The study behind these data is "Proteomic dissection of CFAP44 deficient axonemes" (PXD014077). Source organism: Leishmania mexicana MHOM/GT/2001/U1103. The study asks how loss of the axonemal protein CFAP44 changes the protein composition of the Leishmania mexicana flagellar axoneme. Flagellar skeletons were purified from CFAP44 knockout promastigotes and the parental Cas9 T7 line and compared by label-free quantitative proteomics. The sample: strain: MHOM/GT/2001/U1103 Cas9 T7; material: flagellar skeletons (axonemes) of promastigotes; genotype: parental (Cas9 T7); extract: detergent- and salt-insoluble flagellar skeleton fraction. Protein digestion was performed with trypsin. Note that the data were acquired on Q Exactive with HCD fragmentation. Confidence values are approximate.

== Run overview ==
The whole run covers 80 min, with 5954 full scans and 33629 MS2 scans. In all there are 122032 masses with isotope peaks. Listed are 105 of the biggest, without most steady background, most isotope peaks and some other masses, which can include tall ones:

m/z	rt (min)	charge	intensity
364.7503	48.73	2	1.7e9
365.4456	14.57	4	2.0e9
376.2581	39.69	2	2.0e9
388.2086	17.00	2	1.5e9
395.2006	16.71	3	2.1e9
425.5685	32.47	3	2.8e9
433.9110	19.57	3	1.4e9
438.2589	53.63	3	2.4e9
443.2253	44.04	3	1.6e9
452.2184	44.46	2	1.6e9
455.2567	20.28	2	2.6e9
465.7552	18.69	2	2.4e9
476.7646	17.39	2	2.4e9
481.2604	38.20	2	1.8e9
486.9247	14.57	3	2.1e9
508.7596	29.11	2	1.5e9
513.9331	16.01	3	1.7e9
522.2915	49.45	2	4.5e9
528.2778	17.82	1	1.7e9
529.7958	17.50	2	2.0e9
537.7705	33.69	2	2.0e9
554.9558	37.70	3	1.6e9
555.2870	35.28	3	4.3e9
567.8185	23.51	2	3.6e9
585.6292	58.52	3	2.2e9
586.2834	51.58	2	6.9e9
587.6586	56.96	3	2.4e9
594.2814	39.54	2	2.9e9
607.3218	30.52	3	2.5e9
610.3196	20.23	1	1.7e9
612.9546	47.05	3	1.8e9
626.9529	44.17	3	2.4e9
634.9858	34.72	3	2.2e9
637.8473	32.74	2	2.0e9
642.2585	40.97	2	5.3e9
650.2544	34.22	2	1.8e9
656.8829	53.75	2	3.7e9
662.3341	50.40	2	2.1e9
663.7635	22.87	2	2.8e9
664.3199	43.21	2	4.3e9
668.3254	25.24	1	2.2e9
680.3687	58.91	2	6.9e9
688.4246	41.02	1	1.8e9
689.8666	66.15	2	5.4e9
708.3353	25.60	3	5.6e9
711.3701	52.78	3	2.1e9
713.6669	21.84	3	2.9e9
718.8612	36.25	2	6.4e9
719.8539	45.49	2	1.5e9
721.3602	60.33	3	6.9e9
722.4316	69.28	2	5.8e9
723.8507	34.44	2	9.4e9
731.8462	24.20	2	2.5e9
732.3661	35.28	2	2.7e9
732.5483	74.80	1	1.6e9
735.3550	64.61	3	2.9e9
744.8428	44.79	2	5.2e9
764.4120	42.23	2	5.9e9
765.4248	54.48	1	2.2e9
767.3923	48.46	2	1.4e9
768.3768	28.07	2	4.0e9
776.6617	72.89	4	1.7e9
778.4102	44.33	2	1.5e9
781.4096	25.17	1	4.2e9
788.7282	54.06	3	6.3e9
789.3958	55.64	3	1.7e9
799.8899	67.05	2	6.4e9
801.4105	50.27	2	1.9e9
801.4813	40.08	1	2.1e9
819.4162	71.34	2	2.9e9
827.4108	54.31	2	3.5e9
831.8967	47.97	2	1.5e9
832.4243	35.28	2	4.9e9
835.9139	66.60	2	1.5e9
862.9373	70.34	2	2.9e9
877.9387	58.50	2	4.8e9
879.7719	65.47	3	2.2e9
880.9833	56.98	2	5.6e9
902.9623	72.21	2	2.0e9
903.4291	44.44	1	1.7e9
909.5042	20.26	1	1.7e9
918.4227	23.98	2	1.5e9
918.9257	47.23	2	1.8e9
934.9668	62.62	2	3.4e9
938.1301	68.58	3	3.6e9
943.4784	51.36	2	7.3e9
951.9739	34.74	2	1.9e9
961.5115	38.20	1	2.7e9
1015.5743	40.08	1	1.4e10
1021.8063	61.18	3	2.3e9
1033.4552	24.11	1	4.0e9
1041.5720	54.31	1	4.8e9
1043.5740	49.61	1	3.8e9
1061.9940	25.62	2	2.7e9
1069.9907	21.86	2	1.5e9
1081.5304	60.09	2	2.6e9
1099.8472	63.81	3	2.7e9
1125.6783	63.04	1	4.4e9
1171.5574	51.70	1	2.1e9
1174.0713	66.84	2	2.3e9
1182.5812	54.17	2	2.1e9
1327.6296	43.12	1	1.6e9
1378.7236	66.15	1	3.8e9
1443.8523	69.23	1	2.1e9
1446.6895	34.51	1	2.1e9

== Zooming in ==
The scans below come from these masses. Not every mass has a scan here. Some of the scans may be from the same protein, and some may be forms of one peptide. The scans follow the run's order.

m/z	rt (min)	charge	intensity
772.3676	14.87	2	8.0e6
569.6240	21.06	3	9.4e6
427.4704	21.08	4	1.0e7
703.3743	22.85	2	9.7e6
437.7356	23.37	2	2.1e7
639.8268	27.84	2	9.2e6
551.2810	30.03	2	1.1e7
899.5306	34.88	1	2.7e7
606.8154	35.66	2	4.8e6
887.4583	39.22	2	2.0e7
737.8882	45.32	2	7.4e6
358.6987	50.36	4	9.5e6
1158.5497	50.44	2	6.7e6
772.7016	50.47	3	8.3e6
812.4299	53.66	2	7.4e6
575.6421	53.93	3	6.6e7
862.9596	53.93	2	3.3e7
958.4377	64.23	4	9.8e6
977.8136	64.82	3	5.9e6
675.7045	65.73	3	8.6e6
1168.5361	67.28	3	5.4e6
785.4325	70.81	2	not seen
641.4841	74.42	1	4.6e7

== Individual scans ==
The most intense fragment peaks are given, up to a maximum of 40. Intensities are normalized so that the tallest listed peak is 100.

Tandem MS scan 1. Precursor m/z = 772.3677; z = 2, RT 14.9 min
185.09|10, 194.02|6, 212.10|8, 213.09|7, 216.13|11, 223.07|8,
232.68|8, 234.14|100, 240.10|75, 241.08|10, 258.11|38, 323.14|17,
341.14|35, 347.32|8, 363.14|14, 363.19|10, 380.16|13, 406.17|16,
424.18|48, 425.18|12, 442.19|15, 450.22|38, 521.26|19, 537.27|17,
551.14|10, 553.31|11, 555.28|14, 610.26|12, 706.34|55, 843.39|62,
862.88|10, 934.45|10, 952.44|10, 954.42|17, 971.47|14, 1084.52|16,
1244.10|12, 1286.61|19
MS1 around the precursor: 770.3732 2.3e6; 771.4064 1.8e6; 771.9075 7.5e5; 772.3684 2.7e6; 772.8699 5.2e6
Peptide call: EQTTLQHNAASESK
Posterior probability: 90%
Peak labels: 216.13 = y2-H2O+, 234.14 = y2+, 240.10 = b2-H2O+, 241.08 = b2-NH3+, 258.11 = b2+, 341.14 = b3-H2O+, 363.19 = y3+, 442.19 = b4-H2O+, 450.22 = y4+, 521.26 = y5+, 555.28 = b5-H2O+, 706.34 = y7+, 843.39 = y8+, 934.45 = b8-H2O+, 952.44 = b8+, 954.42 = y9-NH3+, 971.47 = y9+, 1084.52 = y10+, 1286.61 = y12+

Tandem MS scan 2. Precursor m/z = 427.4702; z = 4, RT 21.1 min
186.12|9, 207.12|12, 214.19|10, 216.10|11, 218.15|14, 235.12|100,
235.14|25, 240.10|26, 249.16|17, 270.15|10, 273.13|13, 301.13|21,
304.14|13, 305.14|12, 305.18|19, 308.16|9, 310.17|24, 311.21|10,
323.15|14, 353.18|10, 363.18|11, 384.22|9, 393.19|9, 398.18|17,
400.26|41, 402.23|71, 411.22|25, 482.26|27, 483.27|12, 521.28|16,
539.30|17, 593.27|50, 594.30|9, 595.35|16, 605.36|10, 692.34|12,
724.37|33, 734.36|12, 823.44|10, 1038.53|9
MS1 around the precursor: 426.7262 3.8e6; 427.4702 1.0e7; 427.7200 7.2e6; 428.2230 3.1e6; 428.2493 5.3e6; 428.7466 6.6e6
Peptide call: ASPHYITNVGQHPSAK
Posterior probability: 99%
Peak labels: 218.15 = y2+, 270.15 = y5++, 305.18 = y3+, 323.15 = int(GQH), 384.22 = y4-H2O+, 393.19 = b4+, 398.18 = int(PHY), 402.23 = y4+, 521.28 = y5-H2O+, 539.30 = y5+, 724.37 = y7+, 823.44 = y8+, 1038.53 = y10+

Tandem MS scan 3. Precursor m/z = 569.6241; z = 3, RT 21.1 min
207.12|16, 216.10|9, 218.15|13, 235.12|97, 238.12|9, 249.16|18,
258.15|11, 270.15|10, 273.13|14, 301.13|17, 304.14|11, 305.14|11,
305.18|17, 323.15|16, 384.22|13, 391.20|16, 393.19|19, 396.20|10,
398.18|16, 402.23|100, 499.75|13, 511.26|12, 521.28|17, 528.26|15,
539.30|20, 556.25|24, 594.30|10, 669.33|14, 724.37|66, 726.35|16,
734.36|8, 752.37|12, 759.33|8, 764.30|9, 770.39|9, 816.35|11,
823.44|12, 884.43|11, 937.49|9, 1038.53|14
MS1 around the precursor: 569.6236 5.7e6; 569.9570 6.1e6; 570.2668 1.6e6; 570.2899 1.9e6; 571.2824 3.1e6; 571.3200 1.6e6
The same neutral mass as scan 2, in a different charge state and at about the same time. Recurring here: scan 2's y2+, y3+, y4+, y5+, y5++, y7+, y8+ and y10+.
Peptide call: ASPHYITNVGQHPSAK
Posterior probability: 99%
Peak labels: 207.12 = int(PH-CO), 216.10 = int(TN), 218.15 = y2+, 235.12 = int(PH), 238.12 = b3-H2O+, 270.15 = y5++, 273.13 = int(HY-CO), 301.13 = int(HY), 305.18 = y3+, 323.15 = int(GQH), 384.22 = y4-H2O+, 393.19 = b4+, 398.18 = int(PHY), 402.23 = y4+, 511.26 = y10-NH3++, 521.28 = y5-H2O+, 528.26 = a5+, 539.30 = y5+, 556.25 = b5+, 669.33 = b6+, 724.37 = y7+, 726.35 = int(PHYITN), 752.37 = b7-H2O+, 770.39 = b7+, 823.44 = y8+, 884.43 = b8+, 937.49 = y9+, 1038.53 = y10+

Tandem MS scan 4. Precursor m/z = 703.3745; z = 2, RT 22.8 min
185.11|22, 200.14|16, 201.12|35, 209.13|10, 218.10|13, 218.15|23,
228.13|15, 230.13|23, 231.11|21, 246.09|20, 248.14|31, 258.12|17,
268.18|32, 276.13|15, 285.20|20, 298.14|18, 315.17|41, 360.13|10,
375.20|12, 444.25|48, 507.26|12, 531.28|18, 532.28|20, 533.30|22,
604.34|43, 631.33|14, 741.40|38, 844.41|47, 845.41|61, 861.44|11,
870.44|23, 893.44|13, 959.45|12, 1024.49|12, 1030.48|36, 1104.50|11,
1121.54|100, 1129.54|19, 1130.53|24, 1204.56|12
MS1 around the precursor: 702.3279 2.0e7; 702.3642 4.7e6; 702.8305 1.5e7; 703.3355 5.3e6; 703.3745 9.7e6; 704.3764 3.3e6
Peptide call: KRPMANYLQER
Posterior probability: 90%
Peak labels: 268.18 = b2-NH3+, 285.20 = b2+, 844.41 = b7-NH3+, 861.44 = b7+, 893.44 = y7+, 1024.49 = y8+, 1104.50 = y9-NH3+, 1121.54 = y9+

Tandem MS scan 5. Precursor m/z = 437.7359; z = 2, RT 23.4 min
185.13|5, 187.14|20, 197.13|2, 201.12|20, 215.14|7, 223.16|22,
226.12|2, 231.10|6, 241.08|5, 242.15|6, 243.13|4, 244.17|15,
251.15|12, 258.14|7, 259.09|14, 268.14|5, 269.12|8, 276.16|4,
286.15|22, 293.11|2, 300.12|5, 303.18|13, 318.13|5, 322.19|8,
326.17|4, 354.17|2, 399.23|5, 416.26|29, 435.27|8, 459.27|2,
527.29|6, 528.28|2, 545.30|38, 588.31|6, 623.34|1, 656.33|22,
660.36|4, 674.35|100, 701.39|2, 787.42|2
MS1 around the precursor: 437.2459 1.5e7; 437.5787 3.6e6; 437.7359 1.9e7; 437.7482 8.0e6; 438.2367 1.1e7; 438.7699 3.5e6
Peptide call: SLEEIQR
Posterior probability: 90%
Also possible: SIEEIQR (prob. 5%)
The sequence fits with Ile and with Leu.
Peak labels (best match): 201.12 = b2+, 215.14 = int(LE-CO), 231.10 = int(EE-CO), 241.08 = int(EE-H2O), 242.15 = int(IQ), 243.13 = int(LE), 259.09 = int(EE), 286.15 = y2-NH3+, 303.18 = y2+, 399.23 = y3-NH3+, 416.26 = y3+, 527.29 = y4-H2O+, 528.28 = y4-NH3+, 545.30 = y4+, 656.33 = y5-H2O+, 674.35 = y5+, 787.42 = y6+

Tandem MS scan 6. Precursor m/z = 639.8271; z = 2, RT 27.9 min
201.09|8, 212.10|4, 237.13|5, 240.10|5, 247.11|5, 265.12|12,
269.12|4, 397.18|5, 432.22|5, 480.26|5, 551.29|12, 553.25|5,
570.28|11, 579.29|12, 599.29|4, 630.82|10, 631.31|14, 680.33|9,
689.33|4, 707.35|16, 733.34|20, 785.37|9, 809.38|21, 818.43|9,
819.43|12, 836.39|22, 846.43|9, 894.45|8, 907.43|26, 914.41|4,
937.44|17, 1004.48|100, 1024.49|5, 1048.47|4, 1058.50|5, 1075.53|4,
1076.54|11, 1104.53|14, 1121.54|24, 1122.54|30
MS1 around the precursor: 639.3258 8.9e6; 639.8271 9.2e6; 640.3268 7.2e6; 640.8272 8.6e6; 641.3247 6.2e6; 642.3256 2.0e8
Peptide call: RPMANYLQER via the M+1 peak
Posterior probability: 99%
Peak labels: 237.13 = b2-NH3+, 432.22 = y3+, 553.25 = b5-NH3+, 570.28 = b5+, 630.82 = precursor-NH3++, 631.31 = precursor-NH3++ 13C, 733.34 = b6+, 818.43 = a7+, 819.43 = a7+ 13C, 846.43 = b7+, 1024.49 = y8+, 1121.54 = y9+, 1122.54 = y9+ 13C

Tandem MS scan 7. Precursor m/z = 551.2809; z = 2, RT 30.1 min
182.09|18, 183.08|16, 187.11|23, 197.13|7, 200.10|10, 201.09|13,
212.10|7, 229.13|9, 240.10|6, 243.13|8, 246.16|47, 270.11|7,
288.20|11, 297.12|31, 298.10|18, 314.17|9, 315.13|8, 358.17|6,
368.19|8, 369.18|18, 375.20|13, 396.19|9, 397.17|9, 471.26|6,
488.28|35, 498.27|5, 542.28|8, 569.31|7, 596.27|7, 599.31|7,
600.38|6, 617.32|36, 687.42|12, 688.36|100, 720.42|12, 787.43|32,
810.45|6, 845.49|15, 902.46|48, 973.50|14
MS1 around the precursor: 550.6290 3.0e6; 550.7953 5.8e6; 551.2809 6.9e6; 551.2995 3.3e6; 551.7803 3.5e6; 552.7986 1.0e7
Peptide call: QADVAELEAR
Posterior probability: 99%
Peak labels: 182.09 = b2-H2O+, 183.08 = b2-NH3+, 200.10 = b2+, 201.09 = int(AE), 229.13 = y2-NH3+, 243.13 = int(EL), 246.16 = y2+, 297.12 = b3-H2O+, 298.10 = b3-NH3+, 314.17 = int(AEL), 315.13 = b3+, 358.17 = y3-NH3+, 375.20 = y3+, 396.19 = b4-H2O+, 397.17 = b4-NH3+, 471.26 = y4-NH3+, 488.28 = y4+, 542.28 = precursor-H2O++, 596.27 = b6-H2O+, 599.31 = y5-H2O+, 617.32 = y5+, 688.36 = y6+, 787.43 = y7+, 902.46 = y8+, 973.50 = y9+

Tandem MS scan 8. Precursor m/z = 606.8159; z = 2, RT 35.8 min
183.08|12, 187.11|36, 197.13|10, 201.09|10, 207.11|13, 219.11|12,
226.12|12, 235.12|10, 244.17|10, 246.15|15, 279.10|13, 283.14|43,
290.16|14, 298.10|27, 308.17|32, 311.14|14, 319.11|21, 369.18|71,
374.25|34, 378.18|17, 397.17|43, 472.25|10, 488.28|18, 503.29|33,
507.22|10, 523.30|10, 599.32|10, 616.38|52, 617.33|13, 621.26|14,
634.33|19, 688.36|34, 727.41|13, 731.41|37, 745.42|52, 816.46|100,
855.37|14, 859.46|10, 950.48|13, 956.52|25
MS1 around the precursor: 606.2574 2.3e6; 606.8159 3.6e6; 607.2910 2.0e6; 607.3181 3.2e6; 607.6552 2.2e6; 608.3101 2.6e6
Peptide call: (pyro)-QADVAELEARK
Posterior probability: 99%
Peak labels: 183.08 = b2+, 298.10 = b3+, 369.18 = a4+, 374.25 = y3+, 397.17 = b4+, 503.29 = y4+, 616.38 = y5+, 727.41 = y6-H2O+, 745.42 = y6+, 816.46 = y7+
Probably co-isolated: GIHPTQISESFNEC(cam)AK, 3+, precursor 606.63. Ions: 308.17 = b3+, 378.18 = y3+, 507.22 = y4+, 621.26 = y5+, 634.33 = b6+, 855.37 = y7+

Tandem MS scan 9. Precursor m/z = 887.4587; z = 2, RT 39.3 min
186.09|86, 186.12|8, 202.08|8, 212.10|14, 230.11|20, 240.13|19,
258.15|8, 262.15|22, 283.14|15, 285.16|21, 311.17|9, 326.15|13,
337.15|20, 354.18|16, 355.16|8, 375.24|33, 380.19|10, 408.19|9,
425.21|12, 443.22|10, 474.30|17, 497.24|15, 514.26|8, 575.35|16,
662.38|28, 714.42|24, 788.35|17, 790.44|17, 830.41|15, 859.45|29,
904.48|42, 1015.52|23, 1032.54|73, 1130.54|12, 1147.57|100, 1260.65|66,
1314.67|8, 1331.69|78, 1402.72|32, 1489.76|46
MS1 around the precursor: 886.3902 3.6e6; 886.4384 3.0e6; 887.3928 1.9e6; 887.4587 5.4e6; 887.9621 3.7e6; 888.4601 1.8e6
Peptide call: ANVSAALDQNQSTVLSR
Posterior probability: 99%
Peak labels: 186.09 = b2+, 212.10 = int(SAA-H2O), 230.11 = int(SAA), 240.13 = int(VSA-H2O), 258.15 = int(VSA), 262.15 = y2+, 285.16 = b3+, 354.18 = b4-H2O+, 355.16 = b4-NH3+, 375.24 = y3+, 425.21 = b5-H2O+, 443.22 = b5+, 474.30 = y4+, 497.24 = b6-NH3+, 514.26 = b6+, 575.35 = y5+, 662.38 = y6+, 790.44 = y7+, 904.48 = y8+, 1015.52 = y9-NH3+, 1032.54 = y9+, 1130.54 = y10-NH3+, 1147.57 = y10+, 1260.65 = y11+, 1314.67 = y12-NH3+, 1331.69 = y12+, 1402.72 = y13+, 1489.76 = y14+

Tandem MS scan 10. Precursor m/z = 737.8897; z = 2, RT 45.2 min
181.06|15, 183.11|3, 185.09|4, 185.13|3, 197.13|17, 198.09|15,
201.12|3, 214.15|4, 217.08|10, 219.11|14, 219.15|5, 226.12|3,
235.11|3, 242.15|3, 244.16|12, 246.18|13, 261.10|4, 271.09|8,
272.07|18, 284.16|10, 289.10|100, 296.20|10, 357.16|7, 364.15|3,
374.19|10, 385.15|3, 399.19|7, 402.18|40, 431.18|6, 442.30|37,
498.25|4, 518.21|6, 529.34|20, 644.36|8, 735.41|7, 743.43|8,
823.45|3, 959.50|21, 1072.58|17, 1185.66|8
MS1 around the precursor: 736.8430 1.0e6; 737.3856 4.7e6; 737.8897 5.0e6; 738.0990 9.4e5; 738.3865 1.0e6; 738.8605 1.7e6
Peptide call: C(cam)QIISEVDSPVVK via the M+1 peak
Posterior probability: 99%
Peak labels: 183.11 = int(IS-H2O), 185.09 = int(SP), 197.13 = int(PV), 201.12 = int(IS), 214.15 = int(QI-CO), 217.08 = int(SE), 242.15 = int(QI), 246.18 = y2+, 261.10 = a2+, 271.09 = b2-H2O+, 272.07 = b2-NH3+, 284.16 = int(SPV), 289.10 = b2+, 296.20 = int(PVV), 374.19 = a3+, 385.15 = b3-NH3+, 399.19 = int(VDSP), 402.18 = b3+, 431.18 = int(SEVD), 442.30 = y4+, 529.34 = y5+, 644.36 = y6+, 743.43 = y7+, 959.50 = y9+, 1072.58 = y10+, 1185.66 = y11+

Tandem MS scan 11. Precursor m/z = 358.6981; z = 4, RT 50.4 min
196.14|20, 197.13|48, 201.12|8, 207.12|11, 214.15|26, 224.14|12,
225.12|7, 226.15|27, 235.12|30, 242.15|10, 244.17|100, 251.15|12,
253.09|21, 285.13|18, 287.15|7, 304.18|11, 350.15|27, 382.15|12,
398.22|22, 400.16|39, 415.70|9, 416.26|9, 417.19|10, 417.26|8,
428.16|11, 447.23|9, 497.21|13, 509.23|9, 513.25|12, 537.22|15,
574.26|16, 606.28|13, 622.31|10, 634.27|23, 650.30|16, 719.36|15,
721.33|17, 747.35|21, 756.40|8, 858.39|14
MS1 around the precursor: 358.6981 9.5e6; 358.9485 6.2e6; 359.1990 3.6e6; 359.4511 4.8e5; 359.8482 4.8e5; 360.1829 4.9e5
Peptide call: SLQLPHDFHLPK
Posterior probability: 80%
Also possible: something else (prob. 20%)
Peak labels: 201.12 = b2+, 226.15 = y2-H2O+, 244.17 = y2+, 447.23 = y7++, 756.40 = y6+

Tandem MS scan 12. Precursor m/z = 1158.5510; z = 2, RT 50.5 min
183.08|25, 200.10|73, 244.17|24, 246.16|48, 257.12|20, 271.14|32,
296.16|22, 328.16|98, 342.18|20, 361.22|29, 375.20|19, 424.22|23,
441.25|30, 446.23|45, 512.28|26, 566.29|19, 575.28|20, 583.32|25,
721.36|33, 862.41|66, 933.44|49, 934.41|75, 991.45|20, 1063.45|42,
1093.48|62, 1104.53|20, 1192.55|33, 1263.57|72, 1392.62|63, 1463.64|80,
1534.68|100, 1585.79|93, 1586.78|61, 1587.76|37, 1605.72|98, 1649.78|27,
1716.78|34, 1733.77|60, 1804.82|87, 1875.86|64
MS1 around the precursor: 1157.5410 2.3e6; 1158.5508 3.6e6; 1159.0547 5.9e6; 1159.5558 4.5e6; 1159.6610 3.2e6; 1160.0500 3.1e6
Peptide call: AQQIAAQAAAESLEC(cam)AQEAEAR
Posterior probability: 99%
Peak labels: 183.08 = b2-NH3+, 200.10 = b2+, 246.16 = y2+, 257.12 = int(QQ), 271.14 = int(AAQ), 328.16 = b3+, 342.18 = int(AAQA), 375.20 = y3+, 424.22 = b4-NH3+, 441.25 = b4+, 446.23 = y4+, 512.28 = b5+, 566.29 = b6-NH3+, 575.28 = y5+, 583.32 = b6+, 934.41 = y8+, 1063.45 = y9+, 1263.57 = y11+, 1392.62 = y12+, 1463.64 = y13+, 1534.68 = y14+, 1605.72 = y15+, 1733.77 = y16+, 1804.82 = y17+, 1875.86 = y18+

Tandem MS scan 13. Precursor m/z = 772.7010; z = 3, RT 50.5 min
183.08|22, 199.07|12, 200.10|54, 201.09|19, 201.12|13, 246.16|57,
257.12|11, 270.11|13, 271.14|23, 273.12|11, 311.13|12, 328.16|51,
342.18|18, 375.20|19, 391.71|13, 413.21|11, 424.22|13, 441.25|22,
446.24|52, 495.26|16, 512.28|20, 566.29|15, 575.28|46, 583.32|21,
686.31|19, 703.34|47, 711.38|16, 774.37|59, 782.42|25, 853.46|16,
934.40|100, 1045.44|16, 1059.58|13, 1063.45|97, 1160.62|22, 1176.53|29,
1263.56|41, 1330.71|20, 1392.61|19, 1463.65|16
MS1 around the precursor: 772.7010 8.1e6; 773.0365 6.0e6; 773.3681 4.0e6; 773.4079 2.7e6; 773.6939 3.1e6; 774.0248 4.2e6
Same neutral mass as scan 12, in a different charge state and at about the same time. Shared peaks include scan 12's y3+, y4+, y5+, y8+, y9+, y11+, y12+ and y13+.
Peptide call: AQQIAAQAAAESLEC(cam)AQEAEAR
Posterior probability: 99%
Peak labels: 183.08 = b2-NH3+, 200.10 = b2+, 201.09 = int(AE), 201.12 = int(SL), 246.16 = y2+, 257.12 = int(QQ), 271.14 = int(AAQ), 311.13 = b3-NH3+, 328.16 = b3+, 342.18 = int(AAQA), 375.20 = y3+, 424.22 = b4-NH3+, 441.25 = b4+, 446.24 = y4+, 495.26 = b5-NH3+, 512.28 = b5+, 566.29 = b6-NH3+, 575.28 = y5+, 583.32 = b6+, 686.31 = y6-NH3+, 703.34 = y6+, 711.38 = b7+, 774.37 = y7+, 782.42 = b8+, 853.46 = b9+, 934.40 = y8+, 1045.44 = y9-H2O+, 1063.45 = y9+, 1176.53 = y10+, 1263.56 = y11+, 1392.61 = y12+, 1463.65 = y13+

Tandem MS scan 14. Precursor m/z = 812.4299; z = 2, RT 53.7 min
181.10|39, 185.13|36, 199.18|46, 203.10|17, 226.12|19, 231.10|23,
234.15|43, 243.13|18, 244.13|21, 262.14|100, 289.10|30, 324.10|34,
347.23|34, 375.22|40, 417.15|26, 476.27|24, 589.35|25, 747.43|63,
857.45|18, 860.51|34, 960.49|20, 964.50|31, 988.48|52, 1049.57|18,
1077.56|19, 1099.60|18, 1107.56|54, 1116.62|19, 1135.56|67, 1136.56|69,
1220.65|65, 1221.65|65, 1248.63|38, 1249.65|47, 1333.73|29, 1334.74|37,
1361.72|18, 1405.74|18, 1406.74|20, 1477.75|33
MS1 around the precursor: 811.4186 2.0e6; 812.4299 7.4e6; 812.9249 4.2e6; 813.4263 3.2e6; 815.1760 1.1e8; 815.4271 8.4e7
Peptide call: IAYC(cam)QQLSALELSK
Posterior probability: 90%
Peak labels: 185.13 = b2+, 234.15 = y2+, 347.23 = y3+, 417.15 = int(C(cam)QQ), 476.27 = y4+, 589.35 = y5+, 747.43 = y7+, 860.51 = y8+, 1099.60 = y10-NH3+, 1116.62 = y10+, 1477.75 = b13+

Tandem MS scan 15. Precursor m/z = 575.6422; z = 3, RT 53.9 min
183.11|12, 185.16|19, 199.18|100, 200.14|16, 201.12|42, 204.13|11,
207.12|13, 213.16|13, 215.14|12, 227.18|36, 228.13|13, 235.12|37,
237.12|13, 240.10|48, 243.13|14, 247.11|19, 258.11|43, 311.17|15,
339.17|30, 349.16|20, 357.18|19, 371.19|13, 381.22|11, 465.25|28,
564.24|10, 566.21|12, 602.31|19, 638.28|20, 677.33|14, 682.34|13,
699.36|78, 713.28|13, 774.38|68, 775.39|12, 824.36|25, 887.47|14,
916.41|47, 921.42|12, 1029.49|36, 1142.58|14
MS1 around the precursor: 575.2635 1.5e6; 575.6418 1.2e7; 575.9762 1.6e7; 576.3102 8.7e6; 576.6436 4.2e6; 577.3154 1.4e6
Peptide call: LLEQVILGC(cam)PHNFGK
Posterior probability: 99%
Peak labels: 199.18 = a2+, 204.13 = y2+, 227.18 = b2+, 339.17 = int(EQV-H2O), 349.16 = int(PHN), 357.18 = int(EQV), 371.19 = int(LEQ), 465.25 = y4+, 602.31 = y5+, 682.34 = y6-NH3+, 699.36 = y6+, 916.41 = y8+, 1029.49 = y9+, 1142.58 = y10+

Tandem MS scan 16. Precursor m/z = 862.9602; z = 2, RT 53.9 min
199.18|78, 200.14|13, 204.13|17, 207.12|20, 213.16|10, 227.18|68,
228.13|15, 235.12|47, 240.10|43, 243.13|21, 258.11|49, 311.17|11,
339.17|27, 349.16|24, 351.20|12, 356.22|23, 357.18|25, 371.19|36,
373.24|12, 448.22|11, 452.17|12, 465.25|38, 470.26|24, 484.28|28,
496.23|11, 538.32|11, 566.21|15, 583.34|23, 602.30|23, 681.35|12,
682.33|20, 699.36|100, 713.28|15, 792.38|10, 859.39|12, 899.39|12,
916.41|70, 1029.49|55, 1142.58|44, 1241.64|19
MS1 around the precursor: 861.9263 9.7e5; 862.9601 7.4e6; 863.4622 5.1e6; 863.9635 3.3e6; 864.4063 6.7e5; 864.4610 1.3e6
The same neutral mass as scan 15, at another charge and at about the same time. The peaks in common include scan 15's b2+, y2+, y4+, y5+, y6+, y8+, y9+ and y10+.
Peptide call: LLEQVILGC(cam)PHNFGK
Posterior probability: 99%
Peak labels: 199.18 = a2+, 200.14 = int(QV-CO), 204.13 = y2+, 207.12 = int(PH-CO), 213.16 = int(VI), 227.18 = b2+, 228.13 = int(QV), 235.12 = int(PH), 240.10 = int(EQ-H2O), 243.13 = int(LE), 258.11 = int(EQ), 339.17 = int(EQV-H2O), 349.16 = int(PHN), 351.20 = y3+, 356.22 = b3+, 357.18 = int(EQV), 371.19 = int(LEQ), 448.22 = y4-NH3+, 452.17 = int(GC(cam)PH), 465.25 = y4+, 470.26 = int(LEQV), 484.28 = b4+, 496.23 = int(PHNF), 583.34 = b5+, 602.30 = y5+, 682.33 = y6-NH3+, 699.36 = y6+, 859.39 = y7+, 899.39 = y8-NH3+, 916.41 = y8+, 1029.49 = y9+, 1142.58 = y10+, 1241.64 = y11+

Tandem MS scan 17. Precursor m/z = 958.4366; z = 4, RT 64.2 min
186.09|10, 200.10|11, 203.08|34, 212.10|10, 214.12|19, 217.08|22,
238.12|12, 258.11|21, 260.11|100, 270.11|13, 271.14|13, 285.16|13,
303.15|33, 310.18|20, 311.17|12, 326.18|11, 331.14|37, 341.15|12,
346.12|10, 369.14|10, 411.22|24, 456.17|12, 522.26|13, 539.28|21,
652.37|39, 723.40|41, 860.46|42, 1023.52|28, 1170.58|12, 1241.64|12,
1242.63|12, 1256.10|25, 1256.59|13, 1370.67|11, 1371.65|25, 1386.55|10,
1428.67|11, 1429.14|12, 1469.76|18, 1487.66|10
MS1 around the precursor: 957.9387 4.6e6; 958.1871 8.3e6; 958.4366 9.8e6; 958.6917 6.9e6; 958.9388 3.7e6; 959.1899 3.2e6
Peptide call: AMGAASEEGAVNAC(cam)GN(deam)DDATRPVDVEAFYHALQTYK via the M+1 peak
Posterior probability: 40%
Also possible: AMGAASEEGAVNAC(cam)GNDDATRPVDVEAFYHALQTYK via the M+2 peak (prob. 35%); AMGAASEEGAVN(deam)AC(cam)GNDDATRPVDVEAFYHALQTYK via the M+1 peak (prob. 10%)
Deamidation and a 13C precursor both add about 1 Da.
Peak labels (best match): 186.09 = int(NA), 200.10 = int(GAA), 203.08 = b2+, 214.12 = int(VN), 217.08 = int(SE), 258.11 = int(EGA), 260.11 = b3+, 285.16 = int(AVN), 303.15 = a4+, 310.18 = y2+, 331.14 = b4+, 346.12 = int(NAC(cam)), 411.22 = y3+, 522.26 = y4-NH3+, 539.28 = y4+, 652.37 = y5+, 723.40 = y6+, 860.46 = y7+, 1023.52 = y8+, 1170.58 = y9+, 1241.64 = y10+, 1256.10 = y22++, 1370.67 = y11+, 1371.65 = y24++, 1428.67 = y25++, 1469.76 = y12+

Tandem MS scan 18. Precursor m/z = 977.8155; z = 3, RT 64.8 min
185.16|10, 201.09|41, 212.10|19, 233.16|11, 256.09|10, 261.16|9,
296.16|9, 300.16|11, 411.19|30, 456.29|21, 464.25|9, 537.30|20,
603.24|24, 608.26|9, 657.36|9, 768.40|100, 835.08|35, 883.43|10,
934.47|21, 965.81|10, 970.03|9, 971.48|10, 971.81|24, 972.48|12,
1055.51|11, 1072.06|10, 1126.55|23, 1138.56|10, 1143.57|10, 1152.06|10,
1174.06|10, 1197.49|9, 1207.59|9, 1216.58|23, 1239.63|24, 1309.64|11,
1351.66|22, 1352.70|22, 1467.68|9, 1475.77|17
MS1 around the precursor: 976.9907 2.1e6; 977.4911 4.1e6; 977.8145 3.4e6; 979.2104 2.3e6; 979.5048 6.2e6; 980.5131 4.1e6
Peptide call: unassigned
Some peaks fit a peptide that may have been co-isolated: AAADGSQIIATADPTTFFR, 2+, precursor 976.99. Ions: 768.40 = y6+, 883.43 = y7+, 1055.51 = y9+, 1126.55 = y10+, 1239.63 = y11+

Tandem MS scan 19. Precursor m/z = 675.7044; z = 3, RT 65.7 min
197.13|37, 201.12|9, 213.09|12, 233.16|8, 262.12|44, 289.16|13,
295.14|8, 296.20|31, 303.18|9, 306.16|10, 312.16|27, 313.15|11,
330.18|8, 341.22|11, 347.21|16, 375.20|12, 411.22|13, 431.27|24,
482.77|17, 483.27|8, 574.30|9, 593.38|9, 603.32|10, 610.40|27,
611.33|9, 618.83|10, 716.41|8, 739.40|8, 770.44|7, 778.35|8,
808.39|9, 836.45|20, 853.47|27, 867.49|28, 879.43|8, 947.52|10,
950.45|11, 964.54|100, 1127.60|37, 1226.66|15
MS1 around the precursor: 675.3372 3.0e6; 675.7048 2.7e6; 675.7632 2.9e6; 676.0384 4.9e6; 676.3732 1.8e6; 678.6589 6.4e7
Peptide call: GGFLLDPVVYPPC(cam)PPLRK
Posterior probability: 99%
Peak labels: 197.13 = int(PV), 213.09 = int(DP), 262.12 = b3+, 296.20 = int(PVV), 312.16 = int(DPV), 347.21 = a4+, 375.20 = b4+, 411.22 = int(DPVV), 482.77 = y8++, 593.38 = y5-NH3+, 610.40 = y5+, 770.44 = y6+, 867.49 = y7+, 947.52 = y8-NH3+, 964.54 = y8+, 1127.60 = y9+, 1226.66 = y10+

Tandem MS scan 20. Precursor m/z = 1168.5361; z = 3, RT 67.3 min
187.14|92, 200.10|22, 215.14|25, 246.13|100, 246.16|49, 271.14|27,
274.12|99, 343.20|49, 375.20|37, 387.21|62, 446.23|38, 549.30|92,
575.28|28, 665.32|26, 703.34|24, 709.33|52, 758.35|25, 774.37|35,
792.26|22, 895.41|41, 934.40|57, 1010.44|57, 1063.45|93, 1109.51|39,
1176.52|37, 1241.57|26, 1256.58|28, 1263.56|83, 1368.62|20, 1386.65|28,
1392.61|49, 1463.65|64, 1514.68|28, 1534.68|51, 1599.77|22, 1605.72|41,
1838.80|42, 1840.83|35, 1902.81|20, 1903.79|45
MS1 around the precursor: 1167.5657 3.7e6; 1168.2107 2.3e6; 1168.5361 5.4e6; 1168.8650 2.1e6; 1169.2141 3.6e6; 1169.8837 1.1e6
Peptide call: C(cam)LLAEEEDARAQQIAAQAAAESLEC(cam)AQEAEAR via the M+1 peak
Posterior probability: 35%
Also possible: C(cam)LLAEEEDARAQQ(deam)IAAQAAAESLEC(cam)AQEAEAR (prob. 25%); C(cam)LLAEEEDARAQQIAAQ(deam)AAAESLEC(cam)AQEAEAR (prob. 25%); something else (prob. 15%)
Deamidation and a 13C precursor both add about 1 Da.
Peak labels (best match): 200.10 = int(AQ), 246.13 = a2+, 246.16 = y2+, 271.14 = int(AAQ), 274.12 = b2+, 375.20 = y3+, 387.21 = b3+, 446.23 = y4+, 575.28 = y5+, 703.34 = y6+, 774.37 = y7+, 934.40 = y8+, 1063.45 = y9+, 1176.52 = y10+, 1263.56 = y11+, 1368.62 = b12-H2O+, 1386.65 = b12+, 1392.61 = y12+, 1463.65 = y13+, 1514.68 = b13+, 1534.68 = y14+, 1605.72 = y15+

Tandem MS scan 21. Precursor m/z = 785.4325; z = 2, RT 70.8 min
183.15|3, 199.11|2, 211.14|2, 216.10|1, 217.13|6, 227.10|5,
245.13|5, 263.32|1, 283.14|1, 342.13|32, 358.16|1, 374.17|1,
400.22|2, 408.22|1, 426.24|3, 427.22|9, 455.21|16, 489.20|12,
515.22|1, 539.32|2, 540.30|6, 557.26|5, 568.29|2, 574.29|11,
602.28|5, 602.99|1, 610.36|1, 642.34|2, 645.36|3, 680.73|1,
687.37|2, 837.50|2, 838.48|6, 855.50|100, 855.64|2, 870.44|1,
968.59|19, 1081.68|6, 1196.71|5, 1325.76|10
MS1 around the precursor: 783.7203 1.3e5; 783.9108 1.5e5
Peptide call: FPEDLIPLSQIAAR
Posterior probability: 90%
Peak labels: 183.15 = int(IP-CO), 199.11 = int(PE-CO), 211.14 = int(IP), 216.10 = int(SQ), 217.13 = a2+, 227.10 = int(PE), 245.13 = b2+, 342.13 = int(PED), 358.16 = int(EDL), 374.17 = b3+, 400.22 = int(SQIA), 426.24 = int(PLSQ), 455.21 = int(PEDL), 489.20 = b4+, 539.32 = int(PLSQI), 574.29 = a5+, 602.28 = b5+, 645.36 = y6+, 837.50 = y8-H2O+, 838.48 = y8-NH3+, 855.50 = y8+, 968.59 = y9+, 1081.68 = y10+, 1196.71 = y11+, 1325.76 = y12+

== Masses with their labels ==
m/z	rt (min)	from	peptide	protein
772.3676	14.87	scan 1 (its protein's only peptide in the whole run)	EQTTLQHNAASESK	Major facilitator superfamily (MFS) profile domain-containing protein (E9AUX4) (rests on one peptide)
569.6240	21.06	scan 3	ASPHYITNVGQHPSAK	Amidase domain-containing protein (E9AQU7)
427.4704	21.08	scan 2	ASPHYITNVGQHPSAK	Amidase domain-containing protein (E9AQU7)
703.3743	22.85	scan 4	KRPMANYLQER	Adenylate kinase (E9APF9)
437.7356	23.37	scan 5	SLEEIQR	Adenylate kinase (E9APF9)
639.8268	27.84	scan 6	RPMANYLQER via the M+1 peak	Adenylate kinase (E9APF9)
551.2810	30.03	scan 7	QADVAELEAR	Adenylate kinase (E9APF9)
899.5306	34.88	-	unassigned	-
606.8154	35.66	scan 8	(pyro)-QADVAELEARK	Adenylate kinase (E9APF9)
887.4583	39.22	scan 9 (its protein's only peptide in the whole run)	ANVSAALDQNQSTVLSR	UDP-galactose transporter (E9AVT3) (rests on one peptide)
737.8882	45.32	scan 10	C(cam)QIISEVDSPVVK via the M+1 peak	Amidase domain-containing protein (E9AQU7)
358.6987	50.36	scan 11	SLQLPHDFHLPK (uncertain)	Amidase domain-containing protein (E9AQU7), if the peptide is right
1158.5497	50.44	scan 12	AQQIAAQAAAESLEC(cam)AQEAEAR	Adenylate kinase (E9APF9)
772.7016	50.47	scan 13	AQQIAAQAAAESLEC(cam)AQEAEAR	Adenylate kinase (E9APF9)
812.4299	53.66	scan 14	IAYC(cam)QQLSALELSK	Amidase domain-containing protein (E9AQU7)
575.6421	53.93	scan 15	LLEQVILGC(cam)PHNFGK	Adenylate kinase (E9APF9)
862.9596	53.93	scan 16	LLEQVILGC(cam)PHNFGK	Adenylate kinase (E9APF9)
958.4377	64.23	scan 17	AMGAASEEGAVNAC(cam)GN(deam)DDATRPVDVEAFYHALQTYK via the M+1 peak (uncertain)	Adenylate kinase (E9APF9)
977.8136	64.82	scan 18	unassigned	-
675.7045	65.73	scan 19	GGFLLDPVVYPPC(cam)PPLRK	Amidase domain-containing protein (E9AQU7)
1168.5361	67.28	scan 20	C(cam)LLAEEEDARAQQIAAQAAAESLEC(cam)AQEAEAR via the M+1 peak (uncertain)	Adenylate kinase (E9APF9)
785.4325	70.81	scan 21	FPEDLIPLSQIAAR	Amidase domain-containing protein (E9AQU7)
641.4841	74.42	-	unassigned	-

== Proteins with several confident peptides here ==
- Scans 2, 3, 10, 14, 19 and 21: 5 peptides of Amidase domain-containing protein (LMXM_16_1360, E9AQU7). These scans cover residues 62-75, 166-178, 262-277 and 292-323 of its 599 residues. Scan 11 may belong here too.
- Scans 4, 5, 6, 7, 8, 12, 13, 15, 16, 17 and 20: 9 peptides of Adenylate kinase (LMXM_13_1350, E9APF9). These scans cover residues 915-950, 1021-1042, 1049-1080 and 1092-1112 of its 1153 residues.